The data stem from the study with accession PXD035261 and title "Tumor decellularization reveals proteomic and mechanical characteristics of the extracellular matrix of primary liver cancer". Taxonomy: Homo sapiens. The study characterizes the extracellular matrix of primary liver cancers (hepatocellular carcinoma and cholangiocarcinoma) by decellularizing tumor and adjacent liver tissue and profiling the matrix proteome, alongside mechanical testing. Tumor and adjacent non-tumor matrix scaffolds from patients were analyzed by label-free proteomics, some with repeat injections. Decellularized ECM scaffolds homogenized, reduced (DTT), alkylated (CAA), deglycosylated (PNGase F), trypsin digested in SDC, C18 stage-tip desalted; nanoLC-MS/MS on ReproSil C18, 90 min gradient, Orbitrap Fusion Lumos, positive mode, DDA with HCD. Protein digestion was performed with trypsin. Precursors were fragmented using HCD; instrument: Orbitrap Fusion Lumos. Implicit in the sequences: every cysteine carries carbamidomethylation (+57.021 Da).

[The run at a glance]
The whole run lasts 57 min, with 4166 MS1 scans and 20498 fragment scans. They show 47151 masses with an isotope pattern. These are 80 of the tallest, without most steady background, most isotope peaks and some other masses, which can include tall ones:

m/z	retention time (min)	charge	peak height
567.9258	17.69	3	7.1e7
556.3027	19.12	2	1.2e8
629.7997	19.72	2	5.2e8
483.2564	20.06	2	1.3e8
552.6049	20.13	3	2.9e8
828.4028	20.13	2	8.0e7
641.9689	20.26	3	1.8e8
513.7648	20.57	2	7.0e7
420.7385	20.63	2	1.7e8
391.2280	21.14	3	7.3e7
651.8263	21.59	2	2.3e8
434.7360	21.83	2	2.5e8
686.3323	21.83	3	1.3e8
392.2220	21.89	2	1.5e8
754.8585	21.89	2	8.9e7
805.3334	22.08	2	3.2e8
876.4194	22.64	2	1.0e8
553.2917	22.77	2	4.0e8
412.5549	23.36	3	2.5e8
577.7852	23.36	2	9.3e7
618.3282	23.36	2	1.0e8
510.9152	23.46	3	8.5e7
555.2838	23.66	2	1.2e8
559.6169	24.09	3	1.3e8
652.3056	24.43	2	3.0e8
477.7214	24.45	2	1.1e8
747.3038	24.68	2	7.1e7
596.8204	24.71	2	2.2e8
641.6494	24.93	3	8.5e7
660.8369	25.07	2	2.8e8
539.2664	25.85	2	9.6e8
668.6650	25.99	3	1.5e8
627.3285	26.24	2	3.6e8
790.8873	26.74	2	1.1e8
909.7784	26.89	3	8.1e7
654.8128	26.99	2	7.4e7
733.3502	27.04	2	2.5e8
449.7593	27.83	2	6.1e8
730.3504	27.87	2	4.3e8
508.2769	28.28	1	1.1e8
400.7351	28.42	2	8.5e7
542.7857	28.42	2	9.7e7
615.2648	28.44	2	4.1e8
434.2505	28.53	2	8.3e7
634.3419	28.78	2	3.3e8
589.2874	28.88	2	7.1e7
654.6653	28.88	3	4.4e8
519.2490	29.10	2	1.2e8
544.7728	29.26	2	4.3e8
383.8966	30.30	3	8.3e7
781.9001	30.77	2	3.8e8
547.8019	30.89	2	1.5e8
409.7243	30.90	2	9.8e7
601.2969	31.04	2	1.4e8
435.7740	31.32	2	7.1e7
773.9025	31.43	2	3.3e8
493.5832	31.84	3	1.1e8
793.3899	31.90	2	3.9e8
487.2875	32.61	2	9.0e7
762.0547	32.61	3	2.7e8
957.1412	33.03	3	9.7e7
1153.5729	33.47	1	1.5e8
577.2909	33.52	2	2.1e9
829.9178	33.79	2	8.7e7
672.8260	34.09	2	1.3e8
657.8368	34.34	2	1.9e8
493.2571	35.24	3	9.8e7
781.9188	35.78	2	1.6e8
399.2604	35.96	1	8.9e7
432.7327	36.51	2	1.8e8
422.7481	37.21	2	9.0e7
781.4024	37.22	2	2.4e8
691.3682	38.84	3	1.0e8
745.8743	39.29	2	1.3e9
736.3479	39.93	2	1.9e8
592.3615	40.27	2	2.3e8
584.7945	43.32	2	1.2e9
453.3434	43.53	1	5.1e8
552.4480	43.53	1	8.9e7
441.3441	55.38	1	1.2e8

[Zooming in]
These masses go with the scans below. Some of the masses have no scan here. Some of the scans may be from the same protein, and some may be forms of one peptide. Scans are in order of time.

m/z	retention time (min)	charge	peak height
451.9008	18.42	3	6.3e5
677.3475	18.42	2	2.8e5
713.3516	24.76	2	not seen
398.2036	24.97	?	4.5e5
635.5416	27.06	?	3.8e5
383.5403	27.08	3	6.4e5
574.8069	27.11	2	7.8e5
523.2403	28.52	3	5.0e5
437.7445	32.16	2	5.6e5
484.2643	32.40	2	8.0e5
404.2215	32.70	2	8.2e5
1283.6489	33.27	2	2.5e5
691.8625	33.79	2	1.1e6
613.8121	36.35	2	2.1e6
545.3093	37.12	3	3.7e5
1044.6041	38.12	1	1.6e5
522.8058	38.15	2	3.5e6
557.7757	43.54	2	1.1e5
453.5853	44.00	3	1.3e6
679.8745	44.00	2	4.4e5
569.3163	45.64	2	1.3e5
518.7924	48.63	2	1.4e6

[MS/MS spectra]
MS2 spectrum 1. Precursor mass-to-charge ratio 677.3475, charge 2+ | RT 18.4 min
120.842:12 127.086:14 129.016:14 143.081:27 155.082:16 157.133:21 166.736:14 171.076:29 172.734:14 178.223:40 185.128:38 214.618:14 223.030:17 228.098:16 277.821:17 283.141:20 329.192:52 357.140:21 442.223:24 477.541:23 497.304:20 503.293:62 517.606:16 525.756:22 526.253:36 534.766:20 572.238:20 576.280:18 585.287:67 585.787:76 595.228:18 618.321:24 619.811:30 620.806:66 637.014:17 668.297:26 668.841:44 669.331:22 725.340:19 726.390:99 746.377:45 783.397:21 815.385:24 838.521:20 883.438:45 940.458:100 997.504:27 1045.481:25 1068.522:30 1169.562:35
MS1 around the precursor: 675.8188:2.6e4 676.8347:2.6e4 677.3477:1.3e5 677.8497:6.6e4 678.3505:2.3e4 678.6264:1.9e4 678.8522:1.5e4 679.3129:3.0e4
Peak assignments: {"157.13": "a2", "185.13": "b2", "442.22": "y7(2+)", "503.29": "y4", "525.76": "y9-H2O(2+)", "526.25": "y9-NH3(2+)", "534.77": "y9(2+)", "576.28": "y10-H2O(2+)", "585.29": "y10(2+)", "585.79": "y10(2+) M+1", "618.32": "y5", "620.81": "y11(2+)", "746.38": "y6", "883.44": "y7", "940.46": "y8", "1068.52": "y9", "1169.56": "y10"}
Best match: IATQGHQDQSIR
Confidence in the match: 0.99
Could also be: nothing close
Protein: ATP-dependent RNA helicase DDX19A (DDX19A, Q9NUU7) (or a close relative)

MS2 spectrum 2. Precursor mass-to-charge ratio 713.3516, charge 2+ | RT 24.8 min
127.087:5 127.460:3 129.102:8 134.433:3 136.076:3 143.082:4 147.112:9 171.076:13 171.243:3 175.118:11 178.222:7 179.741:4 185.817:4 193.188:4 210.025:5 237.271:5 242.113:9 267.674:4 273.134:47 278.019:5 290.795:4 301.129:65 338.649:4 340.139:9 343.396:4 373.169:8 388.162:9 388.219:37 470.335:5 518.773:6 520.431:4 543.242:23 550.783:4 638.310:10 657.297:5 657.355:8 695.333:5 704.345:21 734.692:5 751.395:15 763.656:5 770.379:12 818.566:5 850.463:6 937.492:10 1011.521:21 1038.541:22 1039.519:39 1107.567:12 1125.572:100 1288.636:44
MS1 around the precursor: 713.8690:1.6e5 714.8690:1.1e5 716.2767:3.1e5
Peak assignments: {"136.08": "immonium Y", "175.12": "y1", "273.13": "a2", "301.13": "b2", "388.16": "b3", "638.31": "y6", "657.30": "b6-H2O", "704.35": "parent-H2O(2+)", "751.40": "y7", "770.38": "b7-H2O", "850.46": "y8", "937.49": "y9", "1038.54": "y10", "1107.57": "y11-H2O", "1125.57": "y11", "1288.64": "y12"}
Best match: HYSTSVITSSSTR
Confidence in the match: 0.99
Could also be: nothing close
Protein: Nidogen-1 (NID1, P14543)

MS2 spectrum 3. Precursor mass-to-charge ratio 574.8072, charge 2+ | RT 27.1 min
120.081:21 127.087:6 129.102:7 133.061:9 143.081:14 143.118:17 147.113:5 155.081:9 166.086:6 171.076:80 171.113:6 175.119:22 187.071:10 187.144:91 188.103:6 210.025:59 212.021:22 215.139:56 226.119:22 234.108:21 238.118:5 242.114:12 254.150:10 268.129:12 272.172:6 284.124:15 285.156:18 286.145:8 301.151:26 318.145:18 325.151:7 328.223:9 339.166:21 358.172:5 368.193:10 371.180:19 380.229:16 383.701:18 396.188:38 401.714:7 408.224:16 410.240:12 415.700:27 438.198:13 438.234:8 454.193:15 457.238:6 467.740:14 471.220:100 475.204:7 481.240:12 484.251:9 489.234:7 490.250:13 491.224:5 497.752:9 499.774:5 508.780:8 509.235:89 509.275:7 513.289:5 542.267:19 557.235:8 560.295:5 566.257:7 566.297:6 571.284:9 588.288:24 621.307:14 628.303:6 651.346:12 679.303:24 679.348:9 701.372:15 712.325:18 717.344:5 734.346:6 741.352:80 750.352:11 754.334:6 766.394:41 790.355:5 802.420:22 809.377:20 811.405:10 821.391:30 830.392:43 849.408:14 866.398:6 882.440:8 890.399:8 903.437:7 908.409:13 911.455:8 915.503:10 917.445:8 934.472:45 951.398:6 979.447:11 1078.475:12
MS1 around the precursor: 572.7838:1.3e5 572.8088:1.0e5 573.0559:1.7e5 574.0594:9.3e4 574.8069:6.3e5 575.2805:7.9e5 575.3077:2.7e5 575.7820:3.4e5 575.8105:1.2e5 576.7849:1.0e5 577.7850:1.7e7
Peak assignments: {"133.06": "y1", "187.14": "a2", "215.14": "b2", "234.11": "y2", "328.22": "b3", "401.71": "b7(2+)", "467.74": "y8(2+)", "475.20": "int AEHH", "484.25": "y4", "499.77": "b9-H2O(2+)", "508.78": "b9(2+)", "566.30": "parent-NH3(2+)", "621.31": "y5", "750.35": "y6", "802.42": "b7", "821.39": "y7", "915.50": "b8", "917.45": "y8-NH3", "934.47": "y8"}
Best match: TLLAEHHITN
Confidence in the match: 0.99
Could also be: nothing close
Protein: Inhibin beta E chain (INHBE, P58166)

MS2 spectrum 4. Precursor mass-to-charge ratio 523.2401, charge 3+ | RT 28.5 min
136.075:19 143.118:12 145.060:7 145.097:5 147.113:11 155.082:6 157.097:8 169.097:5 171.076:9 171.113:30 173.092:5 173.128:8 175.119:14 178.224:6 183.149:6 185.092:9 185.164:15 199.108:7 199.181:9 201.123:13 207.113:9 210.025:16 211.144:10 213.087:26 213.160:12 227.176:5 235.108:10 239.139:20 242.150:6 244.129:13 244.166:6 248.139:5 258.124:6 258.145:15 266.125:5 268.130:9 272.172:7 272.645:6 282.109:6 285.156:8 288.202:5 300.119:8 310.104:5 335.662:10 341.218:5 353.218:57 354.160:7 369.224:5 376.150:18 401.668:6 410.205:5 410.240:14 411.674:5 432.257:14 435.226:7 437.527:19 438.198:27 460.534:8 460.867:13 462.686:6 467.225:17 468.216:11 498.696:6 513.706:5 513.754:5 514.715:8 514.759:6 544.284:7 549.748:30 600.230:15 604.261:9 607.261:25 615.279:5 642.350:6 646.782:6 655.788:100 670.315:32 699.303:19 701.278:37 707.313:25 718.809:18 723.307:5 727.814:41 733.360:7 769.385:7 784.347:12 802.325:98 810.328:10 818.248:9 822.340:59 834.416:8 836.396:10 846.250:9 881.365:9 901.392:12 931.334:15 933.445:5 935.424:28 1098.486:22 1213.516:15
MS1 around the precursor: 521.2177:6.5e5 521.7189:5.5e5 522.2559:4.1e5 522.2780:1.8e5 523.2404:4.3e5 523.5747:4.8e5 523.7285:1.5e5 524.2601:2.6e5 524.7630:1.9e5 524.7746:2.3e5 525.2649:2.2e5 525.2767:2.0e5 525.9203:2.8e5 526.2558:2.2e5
Peak assignments: {"136.08": "immonium Y", "143.12": "a2", "147.11": "y1", "171.11": "b2", "258.15": "b3", "282.11": "int SPD-H2O", "300.12": "int SPD", "354.16": "y5(2+)", "376.15": "int PDY", "411.67": "y6(2+)", "432.26": "y3", "437.53": "y10(3+)", "468.22": "y7(2+)", "549.75": "y8(2+)", "604.26": "int PDYID", "607.26": "y9(2+)", "615.28": "b6-H2O", "646.78": "b11(2+)", "655.79": "y10(2+)", "699.30": "y11(2+)", "707.31": "y5", "718.81": "y12-H2O(2+)", "727.81": "y12(2+)", "822.34": "y6", "935.42": "y7", "1098.49": "y8", "1213.52": "y9"}
Best match: LGSPDYIDCDREK
Confidence in the match: 0.99
Could also be: nothing close
Protein: 6-phosphofructo-2-kinase/fructose-2,6-bisphosphatase 1 (PFKFB1, P16118)

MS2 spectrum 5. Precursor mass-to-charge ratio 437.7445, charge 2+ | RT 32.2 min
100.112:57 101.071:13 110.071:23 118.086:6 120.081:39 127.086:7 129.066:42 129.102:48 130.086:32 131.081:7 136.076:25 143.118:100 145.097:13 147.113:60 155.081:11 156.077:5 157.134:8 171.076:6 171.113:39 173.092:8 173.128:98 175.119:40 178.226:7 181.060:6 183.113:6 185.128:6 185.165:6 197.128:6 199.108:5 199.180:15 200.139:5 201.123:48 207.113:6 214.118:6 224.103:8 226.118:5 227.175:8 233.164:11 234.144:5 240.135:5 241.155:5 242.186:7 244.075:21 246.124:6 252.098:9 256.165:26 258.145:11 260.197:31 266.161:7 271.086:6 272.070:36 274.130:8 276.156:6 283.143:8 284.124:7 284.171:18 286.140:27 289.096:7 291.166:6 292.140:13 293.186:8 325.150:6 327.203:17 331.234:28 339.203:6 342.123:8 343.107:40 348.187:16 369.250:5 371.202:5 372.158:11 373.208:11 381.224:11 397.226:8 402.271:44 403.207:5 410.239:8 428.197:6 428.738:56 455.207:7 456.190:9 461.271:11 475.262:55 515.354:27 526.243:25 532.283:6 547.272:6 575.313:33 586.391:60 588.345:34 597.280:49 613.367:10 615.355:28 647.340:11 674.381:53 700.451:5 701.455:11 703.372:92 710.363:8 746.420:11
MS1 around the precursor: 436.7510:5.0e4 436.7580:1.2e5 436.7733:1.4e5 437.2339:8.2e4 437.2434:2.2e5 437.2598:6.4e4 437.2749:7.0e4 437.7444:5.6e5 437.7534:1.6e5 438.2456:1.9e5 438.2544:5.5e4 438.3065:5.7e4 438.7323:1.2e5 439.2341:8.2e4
Peak assignments: {"101.07": "a1", "129.10": "y1-H2O", "130.09": "y1-NH3", "147.11": "y1", "242.19": "y2-H2O", "256.17": "int ALA", "260.20": "y2", "271.09": "b2-H2O", "272.07": "b2-NH3", "289.10": "b2", "327.20": "int ALAA", "331.23": "y3", "342.12": "b3-H2O", "343.11": "b3-NH3", "369.25": "int LAAL", "402.27": "y4", "428.74": "parent-H2O(2+)", "455.21": "b4-H2O", "456.19": "b4-NH3", "515.35": "y5", "526.24": "b5-H2O", "586.39": "y6", "597.28": "b6-H2O", "710.36": "b7-H2O", "746.42": "y7"}
Best match: QCALAALK
Confidence in the match: 0.99
Could also be: nothing close
Protein: 6-phosphofructo-2-kinase/fructose-2,6-bisphosphatase 1 (PFKFB1, P16118)

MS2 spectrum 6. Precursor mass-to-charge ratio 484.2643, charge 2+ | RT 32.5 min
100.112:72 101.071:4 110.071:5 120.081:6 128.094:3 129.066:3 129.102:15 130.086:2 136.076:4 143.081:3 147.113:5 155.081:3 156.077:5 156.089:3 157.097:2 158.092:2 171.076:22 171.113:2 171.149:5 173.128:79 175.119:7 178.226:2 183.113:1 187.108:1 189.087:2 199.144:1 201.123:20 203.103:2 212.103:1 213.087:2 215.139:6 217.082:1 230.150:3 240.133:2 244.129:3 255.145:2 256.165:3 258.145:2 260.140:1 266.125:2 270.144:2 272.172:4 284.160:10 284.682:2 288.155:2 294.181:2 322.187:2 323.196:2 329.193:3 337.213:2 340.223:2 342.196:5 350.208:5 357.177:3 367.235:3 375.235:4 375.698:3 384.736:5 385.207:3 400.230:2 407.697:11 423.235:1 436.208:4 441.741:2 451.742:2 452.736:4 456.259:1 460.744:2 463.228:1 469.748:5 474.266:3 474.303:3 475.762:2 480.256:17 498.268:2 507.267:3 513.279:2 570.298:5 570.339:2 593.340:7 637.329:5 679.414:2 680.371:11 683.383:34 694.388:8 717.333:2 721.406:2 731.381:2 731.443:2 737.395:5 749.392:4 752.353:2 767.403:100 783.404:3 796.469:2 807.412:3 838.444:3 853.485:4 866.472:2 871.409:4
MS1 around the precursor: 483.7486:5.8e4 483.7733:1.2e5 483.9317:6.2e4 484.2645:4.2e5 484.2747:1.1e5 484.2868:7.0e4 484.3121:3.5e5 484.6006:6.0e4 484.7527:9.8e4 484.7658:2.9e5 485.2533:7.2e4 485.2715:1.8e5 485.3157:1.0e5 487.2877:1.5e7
Peak assignments: {"120.08": "immonium F", "158.09": "y1-NH3", "171.11": "int IG", "173.13": "a2", "175.12": "y1", "183.11": "b2-H2O", "187.11": "int VS", "201.12": "b2", "240.13": "int SIG-H2O", "258.15": "int SIG", "270.14": "b3-H2O", "288.16": "b3", "322.19": "y2", "357.18": "b4-H2O", "423.24": "y3", "463.23": "y4-NH3", "480.26": "y4", "593.34": "y5", "680.37": "y6", "749.39": "y7-H2O", "767.40": "y7", "866.47": "y8"}
Best match: TVSSIGTFR
Confidence in the match: 0.99
Could also be: nothing close
Protein: EGF-containing fibulin-like extracellular matrix protein 1 (EFEMP1, Q12805)

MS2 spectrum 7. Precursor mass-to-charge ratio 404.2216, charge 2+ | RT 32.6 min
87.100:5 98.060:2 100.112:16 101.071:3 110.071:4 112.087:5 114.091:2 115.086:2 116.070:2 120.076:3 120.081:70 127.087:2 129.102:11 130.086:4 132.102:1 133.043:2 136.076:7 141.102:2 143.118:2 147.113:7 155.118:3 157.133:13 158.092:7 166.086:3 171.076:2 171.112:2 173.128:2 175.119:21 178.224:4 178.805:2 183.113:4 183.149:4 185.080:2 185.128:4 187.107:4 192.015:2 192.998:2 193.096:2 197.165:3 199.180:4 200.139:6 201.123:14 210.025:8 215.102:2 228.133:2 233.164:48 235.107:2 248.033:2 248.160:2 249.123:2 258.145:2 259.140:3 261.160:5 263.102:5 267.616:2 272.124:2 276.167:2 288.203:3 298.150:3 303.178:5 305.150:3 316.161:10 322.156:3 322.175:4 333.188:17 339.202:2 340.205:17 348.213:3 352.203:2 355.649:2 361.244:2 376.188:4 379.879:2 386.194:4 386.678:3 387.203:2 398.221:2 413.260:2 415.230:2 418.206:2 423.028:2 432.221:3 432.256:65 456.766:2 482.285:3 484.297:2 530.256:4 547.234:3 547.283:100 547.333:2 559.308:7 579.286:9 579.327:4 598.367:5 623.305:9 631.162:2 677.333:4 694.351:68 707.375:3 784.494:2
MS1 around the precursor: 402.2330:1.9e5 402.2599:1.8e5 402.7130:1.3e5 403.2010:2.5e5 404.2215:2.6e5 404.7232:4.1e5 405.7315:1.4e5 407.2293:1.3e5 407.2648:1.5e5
Peak assignments: {"112.09": "immonium R-NH3", "120.08": "immonium F", "158.09": "y1-NH3", "175.12": "y1", "187.11": "int DV-CO", "215.10": "int DV", "233.16": "a2", "235.11": "int FD-CO", "258.15": "int VGT", "259.14": "y2-NH3", "261.16": "b2", "263.10": "int FD", "272.12": "int DVG", "276.17": "y2", "316.16": "y3-NH3", "333.19": "y3", "376.19": "b3", "415.23": "y4-NH3", "432.26": "y4", "530.26": "y5-NH3", "547.28": "y5", "694.35": "y6"}
Best match: IFDVGTR
Confidence in the match: 0.99
Could also be: nothing close
Protein: 6-phosphofructo-2-kinase/fructose-2,6-bisphosphatase 1 (PFKFB1, P16118) (or a close relative)

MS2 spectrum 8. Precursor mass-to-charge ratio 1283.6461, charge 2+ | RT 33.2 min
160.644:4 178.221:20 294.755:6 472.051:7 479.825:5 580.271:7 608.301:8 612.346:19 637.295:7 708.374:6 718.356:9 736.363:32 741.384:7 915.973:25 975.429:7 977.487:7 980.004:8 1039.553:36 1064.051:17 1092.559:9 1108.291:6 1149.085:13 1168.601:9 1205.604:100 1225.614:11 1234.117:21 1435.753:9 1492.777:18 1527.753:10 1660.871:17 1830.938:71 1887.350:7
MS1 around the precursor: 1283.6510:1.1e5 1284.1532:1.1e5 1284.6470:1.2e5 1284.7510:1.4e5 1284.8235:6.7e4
Peak assignments: {"608.30": "b7", "612.35": "y6", "708.37": "a9", "718.36": "b9-H2O", "736.36": "b9", "741.38": "y7", "915.97": "y19(2+)", "980.00": "y21(2+)", "1039.55": "y10", "1064.05": "y23(2+)", "1092.56": "y24(2+)", "1149.09": "y25(2+)", "1168.60": "y11", "1205.60": "y26(2+)", "1225.61": "y12", "1234.12": "y27(2+)", "1435.75": "y14", "1492.78": "y15", "1527.75": "b18", "1660.87": "y17", "1830.94": "y19"}
Best match: VGP(ox)P(ox)GPAGAP(ox)GPAGPLGEP(ox)GKEGPP(ox)GLR
Confidence in the match: 0.70
Could also be: nothing close
Protein: Collagen alpha-2(V) chain (COL5A2, P05997), if the peptide is right

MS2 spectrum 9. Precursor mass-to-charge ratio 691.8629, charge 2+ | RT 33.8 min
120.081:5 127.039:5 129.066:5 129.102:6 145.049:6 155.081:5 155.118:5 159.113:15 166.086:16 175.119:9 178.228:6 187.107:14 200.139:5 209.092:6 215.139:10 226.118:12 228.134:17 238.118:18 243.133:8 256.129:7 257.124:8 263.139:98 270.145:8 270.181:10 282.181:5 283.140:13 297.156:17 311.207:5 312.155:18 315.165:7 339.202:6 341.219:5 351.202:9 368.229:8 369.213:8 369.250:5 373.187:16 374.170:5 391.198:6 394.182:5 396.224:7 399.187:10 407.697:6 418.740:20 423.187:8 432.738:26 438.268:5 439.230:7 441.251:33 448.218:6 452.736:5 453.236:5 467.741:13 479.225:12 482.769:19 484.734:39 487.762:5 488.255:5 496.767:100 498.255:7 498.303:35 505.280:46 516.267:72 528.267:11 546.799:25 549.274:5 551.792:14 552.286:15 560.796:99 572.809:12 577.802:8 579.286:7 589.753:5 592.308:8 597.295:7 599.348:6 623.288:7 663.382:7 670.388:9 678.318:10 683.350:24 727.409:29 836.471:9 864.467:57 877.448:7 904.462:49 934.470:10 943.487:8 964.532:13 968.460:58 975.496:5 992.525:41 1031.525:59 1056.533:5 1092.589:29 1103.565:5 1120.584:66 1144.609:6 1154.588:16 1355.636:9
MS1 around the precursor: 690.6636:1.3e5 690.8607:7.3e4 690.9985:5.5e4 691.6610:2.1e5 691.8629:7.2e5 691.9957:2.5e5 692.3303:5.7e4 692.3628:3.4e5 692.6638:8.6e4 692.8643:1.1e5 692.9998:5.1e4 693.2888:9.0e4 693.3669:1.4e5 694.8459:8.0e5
Peak assignments: {"120.08": "immonium F", "166.09": "y1", "263.14": "y2", "373.19": "y3-H2O", "374.17": "y3-NH3", "391.20": "y3", "394.18": "int HQQ", "432.74": "b8(2+)", "487.76": "b9-H2O(2+)", "488.26": "b9-NH3(2+)", "496.77": "b9(2+)", "498.30": "b4", "551.79": "b10-H2O(2+)", "552.29": "b10-NH3(2+)", "560.80": "b10(2+)", "599.35": "b5", "670.39": "b6", "683.35": "parent-NH3(2+)", "727.41": "b7", "836.47": "a8", "864.47": "b8", "964.53": "a9", "975.50": "b9-NH3", "992.53": "b9", "1092.59": "a10", "1103.57": "b10-NH3", "1120.58": "b10"}
Best match: RLLDTAGHQQPF
Confidence in the match: 0.99
Could also be: nothing close
Protein: Inhibin beta E chain (INHBE, P58166)

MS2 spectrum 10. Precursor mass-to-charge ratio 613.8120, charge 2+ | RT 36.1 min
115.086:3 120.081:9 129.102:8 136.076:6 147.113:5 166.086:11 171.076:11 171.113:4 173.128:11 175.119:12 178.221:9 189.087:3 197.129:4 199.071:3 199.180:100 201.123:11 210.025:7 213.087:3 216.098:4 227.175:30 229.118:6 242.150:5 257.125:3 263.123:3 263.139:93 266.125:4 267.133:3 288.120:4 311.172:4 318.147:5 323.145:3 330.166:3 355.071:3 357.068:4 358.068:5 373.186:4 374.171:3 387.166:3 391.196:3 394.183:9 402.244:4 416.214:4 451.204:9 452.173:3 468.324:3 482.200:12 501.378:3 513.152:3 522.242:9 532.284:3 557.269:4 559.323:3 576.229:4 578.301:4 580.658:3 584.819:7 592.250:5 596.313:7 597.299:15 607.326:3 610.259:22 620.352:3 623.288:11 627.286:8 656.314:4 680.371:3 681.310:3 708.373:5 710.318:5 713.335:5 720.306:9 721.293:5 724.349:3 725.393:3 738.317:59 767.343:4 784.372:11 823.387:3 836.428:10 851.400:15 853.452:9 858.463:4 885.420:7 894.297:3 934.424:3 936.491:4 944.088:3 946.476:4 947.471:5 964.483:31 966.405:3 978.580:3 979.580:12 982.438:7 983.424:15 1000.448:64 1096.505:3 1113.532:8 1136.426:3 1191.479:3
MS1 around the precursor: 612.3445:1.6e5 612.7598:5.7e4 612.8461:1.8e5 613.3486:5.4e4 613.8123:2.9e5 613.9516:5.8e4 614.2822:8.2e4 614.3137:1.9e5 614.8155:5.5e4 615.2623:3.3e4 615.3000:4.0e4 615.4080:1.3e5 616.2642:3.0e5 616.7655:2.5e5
Compared with scan 9, this peptide measures about 156.10 Da lighter. The peaks in common include that scan's y1, y2 and y3. Shifted by that mass: scan 9's b8 to 708.37 (b7 here), b9 to 836.43 (b8 here), b10 to 964.48 (b9 here).
Peak assignments: {"120.08": "immonium F", "166.09": "y1", "199.18": "a2", "201.12": "int LD-CO", "227.18": "b2", "229.12": "int LD", "257.13": "int QQ", "263.14": "y2", "266.13": "int HQ", "288.12": "int DTA", "323.15": "int GHQ", "330.17": "int LDT", "373.19": "y3-H2O", "374.17": "y3-NH3", "391.20": "y3", "394.18": "int HQQ", "451.20": "int GHQQ", "557.27": "y10(2+)", "656.31": "y5", "680.37": "a7", "708.37": "b7", "713.34": "y6", "767.34": "y7-NH3", "784.37": "y7", "836.43": "b8", "885.42": "y8", "936.49": "a9", "946.48": "b9-H2O", "964.48": "b9", "982.44": "y9-H2O", "983.42": "y9-NH3", "1000.45": "y9", "1096.51": "y10-NH3", "1113.53": "y10"}
Best match: LLDTAGHQQPF
Confidence in the match: 0.99
Could also be: nothing close
Protein: Inhibin beta E chain (INHBE, P58166)

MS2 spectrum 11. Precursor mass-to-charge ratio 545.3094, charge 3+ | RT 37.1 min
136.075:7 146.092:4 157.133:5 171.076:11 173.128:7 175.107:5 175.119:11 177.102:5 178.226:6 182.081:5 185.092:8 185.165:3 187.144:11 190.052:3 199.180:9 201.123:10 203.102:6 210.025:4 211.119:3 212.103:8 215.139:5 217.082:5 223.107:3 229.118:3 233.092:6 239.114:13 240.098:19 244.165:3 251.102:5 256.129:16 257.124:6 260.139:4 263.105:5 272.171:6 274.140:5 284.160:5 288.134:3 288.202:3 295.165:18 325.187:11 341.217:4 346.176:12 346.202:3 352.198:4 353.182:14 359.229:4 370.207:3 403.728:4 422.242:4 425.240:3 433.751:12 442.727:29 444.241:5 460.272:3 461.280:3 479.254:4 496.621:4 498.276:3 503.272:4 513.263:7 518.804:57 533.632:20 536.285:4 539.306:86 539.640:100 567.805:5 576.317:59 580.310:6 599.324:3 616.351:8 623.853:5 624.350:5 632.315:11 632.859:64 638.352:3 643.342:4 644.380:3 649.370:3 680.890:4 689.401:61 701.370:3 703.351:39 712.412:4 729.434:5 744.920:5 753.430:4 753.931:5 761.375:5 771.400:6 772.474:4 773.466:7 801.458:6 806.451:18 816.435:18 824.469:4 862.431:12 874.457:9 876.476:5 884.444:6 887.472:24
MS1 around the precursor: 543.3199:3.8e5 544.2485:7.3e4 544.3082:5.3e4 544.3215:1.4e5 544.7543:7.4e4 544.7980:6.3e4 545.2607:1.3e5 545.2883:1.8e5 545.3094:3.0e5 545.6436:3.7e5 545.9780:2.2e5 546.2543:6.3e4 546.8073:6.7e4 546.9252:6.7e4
Peak assignments: {"175.12": "y1", "187.14": "int LT-CO", "201.12": "int LD-CO", "215.14": "int LT", "229.12": "int LD", "239.11": "b2-H2O", "240.10": "b2-NH3", "257.12": "b2", "272.17": "y2", "352.20": "b3-H2O", "353.18": "b3-NH3", "370.21": "b3", "422.24": "y11(3+)", "425.24": "y7-NH3(2+)", "433.75": "y7(2+)", "444.24": "b8-H2O(2+)", "498.28": "y4-NH3", "518.80": "y9(2+)", "539.31": "parent-H2O(3+)", "539.64": "parent-H2O(3+) M+1", "567.81": "y10-NH3(2+)", "576.32": "y10(2+)", "580.31": "b5-H2O", "599.32": "y5-NH3", "616.35": "y5", "623.85": "y11-H2O(2+)", "624.35": "y11-NH3(2+)", "632.86": "y11(2+)", "680.89": "y12-NH3(2+)", "689.40": "y12(2+)", "712.41": "y6-NH3", "729.43": "y6", "744.92": "y13-NH3(2+)", "753.43": "y13(2+)", "753.93": "y13(2+) M+1", "887.47": "b8-H2O"}
Best match: QQILDGLHLTSRPR
Confidence in the match: 0.99
Could also be: nothing close
Protein: Inhibin beta E chain (INHBE, P58166)

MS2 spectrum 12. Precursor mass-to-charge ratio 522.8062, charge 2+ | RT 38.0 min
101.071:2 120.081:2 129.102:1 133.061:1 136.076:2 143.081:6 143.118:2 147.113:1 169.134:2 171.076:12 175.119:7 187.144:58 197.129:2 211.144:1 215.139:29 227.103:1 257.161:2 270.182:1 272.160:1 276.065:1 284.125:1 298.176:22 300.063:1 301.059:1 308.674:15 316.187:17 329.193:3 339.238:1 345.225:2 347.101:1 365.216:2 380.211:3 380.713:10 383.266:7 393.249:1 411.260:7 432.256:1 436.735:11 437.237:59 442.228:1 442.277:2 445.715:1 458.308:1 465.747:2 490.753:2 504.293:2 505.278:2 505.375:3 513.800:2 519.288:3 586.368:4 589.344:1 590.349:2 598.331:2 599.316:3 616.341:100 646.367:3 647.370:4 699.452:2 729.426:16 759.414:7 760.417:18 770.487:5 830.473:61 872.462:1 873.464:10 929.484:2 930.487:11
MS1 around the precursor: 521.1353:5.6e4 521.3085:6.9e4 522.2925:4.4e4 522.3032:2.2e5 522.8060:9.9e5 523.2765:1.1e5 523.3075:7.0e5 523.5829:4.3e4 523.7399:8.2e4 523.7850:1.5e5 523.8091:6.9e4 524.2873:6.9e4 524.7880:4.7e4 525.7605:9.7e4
Peak assignments: {"175.12": "y1", "187.14": "a2", "197.13": "b2-H2O", "211.14": "int LP", "215.14": "b2", "298.18": "b3-H2O", "308.67": "y6(2+)", "316.19": "b3", "345.23": "y3", "365.22": "y7(2+)", "411.26": "b4-H2O", "432.26": "y4", "442.23": "int PSSGL", "513.80": "parent-H2O(2+)", "519.29": "y5", "598.33": "y6-H2O", "599.32": "y6-NH3", "616.34": "y6", "729.43": "y7", "830.47": "y8"}
Best match: TLTLPSSGLR
Confidence in the match: 0.99
Could also be: nothing close
Protein: Inhibin beta E chain (INHBE, P58166)

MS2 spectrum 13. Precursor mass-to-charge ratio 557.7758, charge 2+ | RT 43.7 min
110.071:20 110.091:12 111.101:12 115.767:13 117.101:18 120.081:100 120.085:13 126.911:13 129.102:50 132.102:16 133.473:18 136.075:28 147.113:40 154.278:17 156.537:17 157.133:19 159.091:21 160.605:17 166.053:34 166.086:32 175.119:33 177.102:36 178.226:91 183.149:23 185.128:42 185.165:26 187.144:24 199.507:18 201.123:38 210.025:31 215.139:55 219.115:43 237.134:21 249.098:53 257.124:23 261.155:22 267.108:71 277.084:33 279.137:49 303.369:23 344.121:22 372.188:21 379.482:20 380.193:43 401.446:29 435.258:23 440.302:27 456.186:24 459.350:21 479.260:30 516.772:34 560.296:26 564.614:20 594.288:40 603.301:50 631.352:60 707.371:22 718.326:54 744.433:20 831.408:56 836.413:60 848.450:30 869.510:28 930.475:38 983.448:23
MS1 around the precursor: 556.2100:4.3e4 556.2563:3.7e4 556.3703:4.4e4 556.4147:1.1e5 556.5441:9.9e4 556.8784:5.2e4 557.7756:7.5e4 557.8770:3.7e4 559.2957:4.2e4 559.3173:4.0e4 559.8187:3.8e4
Peak assignments: {"110.07": "immonium H", "132.10": "y1", "215.14": "y2-CH4SO", "249.10": "b2-H2O", "267.11": "b2", "279.14": "y2", "380.19": "b3", "479.26": "b4", "594.29": "b5", "707.37": "b6", "836.41": "b7", "848.45": "y7", "983.45": "b8"}
Best match: EHIVDLEM(ox)L
Confidence in the match: 0.99
Could also be: nothing close
Protein: EGF-containing fibulin-like extracellular matrix protein 1 (EFEMP1, Q12805)

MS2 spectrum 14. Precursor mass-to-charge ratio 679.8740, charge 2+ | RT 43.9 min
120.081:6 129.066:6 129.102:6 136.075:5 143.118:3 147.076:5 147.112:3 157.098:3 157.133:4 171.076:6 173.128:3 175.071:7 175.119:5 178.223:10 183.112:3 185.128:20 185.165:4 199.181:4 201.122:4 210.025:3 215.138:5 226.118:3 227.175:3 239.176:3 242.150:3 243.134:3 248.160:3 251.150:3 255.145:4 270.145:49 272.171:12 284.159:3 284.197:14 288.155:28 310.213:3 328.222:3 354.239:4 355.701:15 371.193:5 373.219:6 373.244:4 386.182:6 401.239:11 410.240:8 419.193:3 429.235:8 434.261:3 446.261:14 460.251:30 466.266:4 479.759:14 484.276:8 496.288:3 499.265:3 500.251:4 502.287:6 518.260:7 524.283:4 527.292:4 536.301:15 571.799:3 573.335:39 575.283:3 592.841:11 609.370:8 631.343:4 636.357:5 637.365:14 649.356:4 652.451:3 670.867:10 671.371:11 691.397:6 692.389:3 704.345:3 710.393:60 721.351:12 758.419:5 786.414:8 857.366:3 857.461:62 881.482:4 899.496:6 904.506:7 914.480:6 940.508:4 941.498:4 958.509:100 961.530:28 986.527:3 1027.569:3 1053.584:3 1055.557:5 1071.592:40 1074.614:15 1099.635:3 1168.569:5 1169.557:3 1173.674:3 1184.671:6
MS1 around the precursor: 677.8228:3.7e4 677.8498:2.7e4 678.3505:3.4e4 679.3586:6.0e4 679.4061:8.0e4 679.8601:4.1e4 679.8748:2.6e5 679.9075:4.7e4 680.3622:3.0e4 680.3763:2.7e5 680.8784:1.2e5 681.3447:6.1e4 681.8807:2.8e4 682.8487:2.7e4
Peak assignments: {"120.08": "immonium F", "147.08": "a2", "173.13": "int SL-CO", "175.07": "b2", "175.12": "y1", "183.11": "int SL-H2O", "199.18": "int LL-CO", "201.12": "int SL", "215.14": "int LT", "227.18": "int LL", "251.15": "int HL", "255.15": "y2-NH3", "270.15": "b3-H2O", "272.17": "y2", "288.16": "b3", "310.21": "int LLT-H2O", "328.22": "int LLT", "355.70": "y6(2+)", "373.22": "y3", "373.24": "a4", "386.18": "int TFH", "401.24": "b4", "429.24": "y7(2+)", "460.25": "y4", "479.76": "y8(2+)", "484.28": "b5-H2O", "499.27": "int LTFH", "502.29": "b5", "527.29": "y9-H2O(2+)", "536.30": "y9(2+)", "573.34": "y5", "592.84": "y10(2+)", "631.34": "b6-H2O", "636.36": "y11(2+)", "649.36": "b6", "670.87": "parent-H2O(2+)", "671.37": "parent-H2O(2+) M+1", "692.39": "y6-H2O", "710.39": "y6", "758.42": "a7", "786.41": "b7", "857.46": "y7", "881.48": "b8-H2O", "899.50": "b8", "958.51": "y8", "986.53": "b9", "1053.58": "y9-H2O", "1071.59": "y9", "1184.67": "y10"}
Best match: SSLLTFHLSTPR
Confidence in the match: 0.99
Could also be: nothing close
Protein: Inhibin beta E chain (INHBE, P58166)

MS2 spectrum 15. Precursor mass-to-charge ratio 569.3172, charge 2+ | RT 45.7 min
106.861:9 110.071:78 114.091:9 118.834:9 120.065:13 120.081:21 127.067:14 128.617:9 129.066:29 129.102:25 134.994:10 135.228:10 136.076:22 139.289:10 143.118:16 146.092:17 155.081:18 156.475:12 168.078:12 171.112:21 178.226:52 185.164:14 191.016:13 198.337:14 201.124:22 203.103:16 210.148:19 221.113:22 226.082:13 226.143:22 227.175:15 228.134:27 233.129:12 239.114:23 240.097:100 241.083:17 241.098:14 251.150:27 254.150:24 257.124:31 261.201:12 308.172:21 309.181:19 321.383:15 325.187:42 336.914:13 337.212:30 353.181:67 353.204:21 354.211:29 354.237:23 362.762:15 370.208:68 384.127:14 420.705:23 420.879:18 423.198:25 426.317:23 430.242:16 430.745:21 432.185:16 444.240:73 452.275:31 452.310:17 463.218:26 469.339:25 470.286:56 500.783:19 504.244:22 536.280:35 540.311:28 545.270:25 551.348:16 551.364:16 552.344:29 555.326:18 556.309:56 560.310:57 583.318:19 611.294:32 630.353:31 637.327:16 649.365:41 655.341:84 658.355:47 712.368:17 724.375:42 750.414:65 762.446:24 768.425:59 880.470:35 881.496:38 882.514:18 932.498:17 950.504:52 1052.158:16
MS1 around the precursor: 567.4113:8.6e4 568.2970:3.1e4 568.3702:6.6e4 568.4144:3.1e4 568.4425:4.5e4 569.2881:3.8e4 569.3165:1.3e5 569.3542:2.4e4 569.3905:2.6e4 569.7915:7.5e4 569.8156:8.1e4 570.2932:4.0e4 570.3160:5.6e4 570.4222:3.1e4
Relative to scan 11, the neutral mass is about 496.29 Da lighter. Shared peaks include scan 11's b2 and b3. Shifted by that mass: scan 11's y5 to 120.07 (y1 here).
Peak assignments: {"110.07": "immonium H", "120.07": "y1", "239.11": "b2-H2O", "240.10": "b2-NH3", "257.12": "b2", "308.17": "int GLH", "353.18": "b3-NH3", "370.21": "b3", "423.20": "int DGLH", "444.24": "b8-H2O(2+)", "500.78": "b9-H2O(2+)", "540.31": "y5", "560.31": "parent-H2O(2+)", "637.33": "b6-H2O", "655.34": "b6", "750.41": "b7-H2O", "768.43": "b7"}
Best match: QQILDGLHLT
Confidence in the match: 0.99
Could also be: nothing close
Protein: Inhibin beta E chain (INHBE, P58166)

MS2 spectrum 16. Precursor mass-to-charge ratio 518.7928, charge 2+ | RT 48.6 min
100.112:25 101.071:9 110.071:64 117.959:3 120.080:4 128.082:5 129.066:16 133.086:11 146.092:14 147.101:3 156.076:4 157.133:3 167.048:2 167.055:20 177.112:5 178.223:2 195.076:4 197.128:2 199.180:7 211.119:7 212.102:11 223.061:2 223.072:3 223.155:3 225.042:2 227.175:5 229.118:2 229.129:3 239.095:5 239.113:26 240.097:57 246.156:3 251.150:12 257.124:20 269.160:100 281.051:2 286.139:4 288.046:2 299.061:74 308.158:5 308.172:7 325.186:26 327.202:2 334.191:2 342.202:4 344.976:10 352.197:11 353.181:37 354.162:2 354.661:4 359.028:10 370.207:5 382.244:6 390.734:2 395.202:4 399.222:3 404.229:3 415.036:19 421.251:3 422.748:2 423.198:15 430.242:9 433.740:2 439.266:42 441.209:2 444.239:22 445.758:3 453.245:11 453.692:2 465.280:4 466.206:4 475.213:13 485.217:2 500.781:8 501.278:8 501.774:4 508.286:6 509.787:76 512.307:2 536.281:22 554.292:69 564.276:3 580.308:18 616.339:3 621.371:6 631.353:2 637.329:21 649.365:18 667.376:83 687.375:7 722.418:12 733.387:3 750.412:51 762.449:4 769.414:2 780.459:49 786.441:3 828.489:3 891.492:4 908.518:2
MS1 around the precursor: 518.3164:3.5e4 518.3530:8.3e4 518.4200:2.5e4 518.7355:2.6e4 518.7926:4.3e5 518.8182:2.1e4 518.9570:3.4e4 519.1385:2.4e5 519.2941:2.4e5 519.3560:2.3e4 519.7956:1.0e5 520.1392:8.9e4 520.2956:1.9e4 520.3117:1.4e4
Compared with scan 15, the neutral mass is about 101.05 Da lighter. Shared peaks include scan 15's b2 and b3. Moved by the same mass: scan 15's y5 to 439.27 (y4 here).
Peak assignments: {"101.07": "a1", "110.07": "immonium H", "199.18": "int IL-CO", "227.18": "int IL", "229.12": "int LD", "229.13": "a2", "239.11": "b2-H2O", "240.10": "b2-NH3", "251.15": "y2-H2O", "257.12": "b2", "269.16": "y2", "286.14": "int LDG", "308.17": "int GLH", "325.19": "y6-H2O(2+)", "334.19": "y6(2+)", "342.20": "int ILD", "352.20": "b3-H2O", "353.18": "b3-NH3", "370.21": "b3", "382.24": "y3", "390.73": "y7(2+)", "399.22": "int ILDG", "423.20": "int DGLH", "439.27": "y4", "444.24": "b8-H2O(2+)", "445.76": "y8-H2O(2+)", "453.25": "b8(2+)", "465.28": "b4-H2O", "509.79": "parent-H2O(2+)", "536.28": "y5-H2O", "554.29": "y5", "580.31": "b5-H2O", "637.33": "b6-H2O", "649.37": "y6-H2O", "667.38": "y6", "750.41": "b7-H2O", "762.45": "y7-H2O", "780.46": "y7", "891.49": "y8-NH3", "908.52": "y8"}
Best match: QQILDGLHL
Confidence in the match: 0.99
Could also be: nothing close
Protein: Inhibin beta E chain (INHBE, P58166)

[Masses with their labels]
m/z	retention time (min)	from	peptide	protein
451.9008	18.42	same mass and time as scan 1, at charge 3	IATQGHQDQSIR	DDX19A (or a close relative)
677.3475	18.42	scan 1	IATQGHQDQSIR	DDX19A (or a close relative)
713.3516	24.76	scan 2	HYSTSVITSSSTR	NID1
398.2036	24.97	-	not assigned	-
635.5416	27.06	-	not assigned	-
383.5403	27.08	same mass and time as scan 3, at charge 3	TLLAEHHITN	INHBE
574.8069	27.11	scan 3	TLLAEHHITN	INHBE
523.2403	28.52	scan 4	LGSPDYIDCDREK	PFKFB1
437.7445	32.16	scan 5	QCALAALK	PFKFB1
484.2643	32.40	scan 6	TVSSIGTFR	EFEMP1
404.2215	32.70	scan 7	IFDVGTR	PFKFB1 (or a close relative)
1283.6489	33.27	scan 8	VGP(ox)P(ox)GPAGAP(ox)GPAGPLGEP(ox)GKEGPP(ox)GLR (uncertain)	COL5A2, if the peptide is right
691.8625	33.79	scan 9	RLLDTAGHQQPF	INHBE
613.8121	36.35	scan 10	LLDTAGHQQPF	INHBE
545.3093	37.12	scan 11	QQILDGLHLTSRPR	INHBE
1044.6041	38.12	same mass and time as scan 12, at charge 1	TLTLPSSGLR	INHBE
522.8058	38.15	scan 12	TLTLPSSGLR	INHBE
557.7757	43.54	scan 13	EHIVDLEM(ox)L	EFEMP1
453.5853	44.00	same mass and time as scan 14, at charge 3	SSLLTFHLSTPR	INHBE
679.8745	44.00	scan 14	SSLLTFHLSTPR	INHBE
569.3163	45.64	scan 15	QQILDGLHLT	INHBE
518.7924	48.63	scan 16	QQILDGLHL	INHBE

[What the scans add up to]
- Scans 3, 9, 10, 11, 12, 14, 15 and 16: 8 peptides of Inhibin beta E chain (INHBE, P58166). These scans cover residues 49-62, 106-117, 156-165, 170-179 and 207-218 of its 350 residues.
- Scans 4, 5 and 7: 3 peptides of 6-phosphofructo-2-kinase/fructose-2,6-bisphosphatase 1 (PFKFB1, P16118). These scans cover residues 107-114, 176-188 and 220-226 of its 471 residues. 1 of the peptides could also come from a close relative.
- Scans 6 and 13: 2 peptides of EGF-containing fibulin-like extracellular matrix protein 1 (EFEMP1, Q12805). These scans cover residues 460-477 of its 493 residues.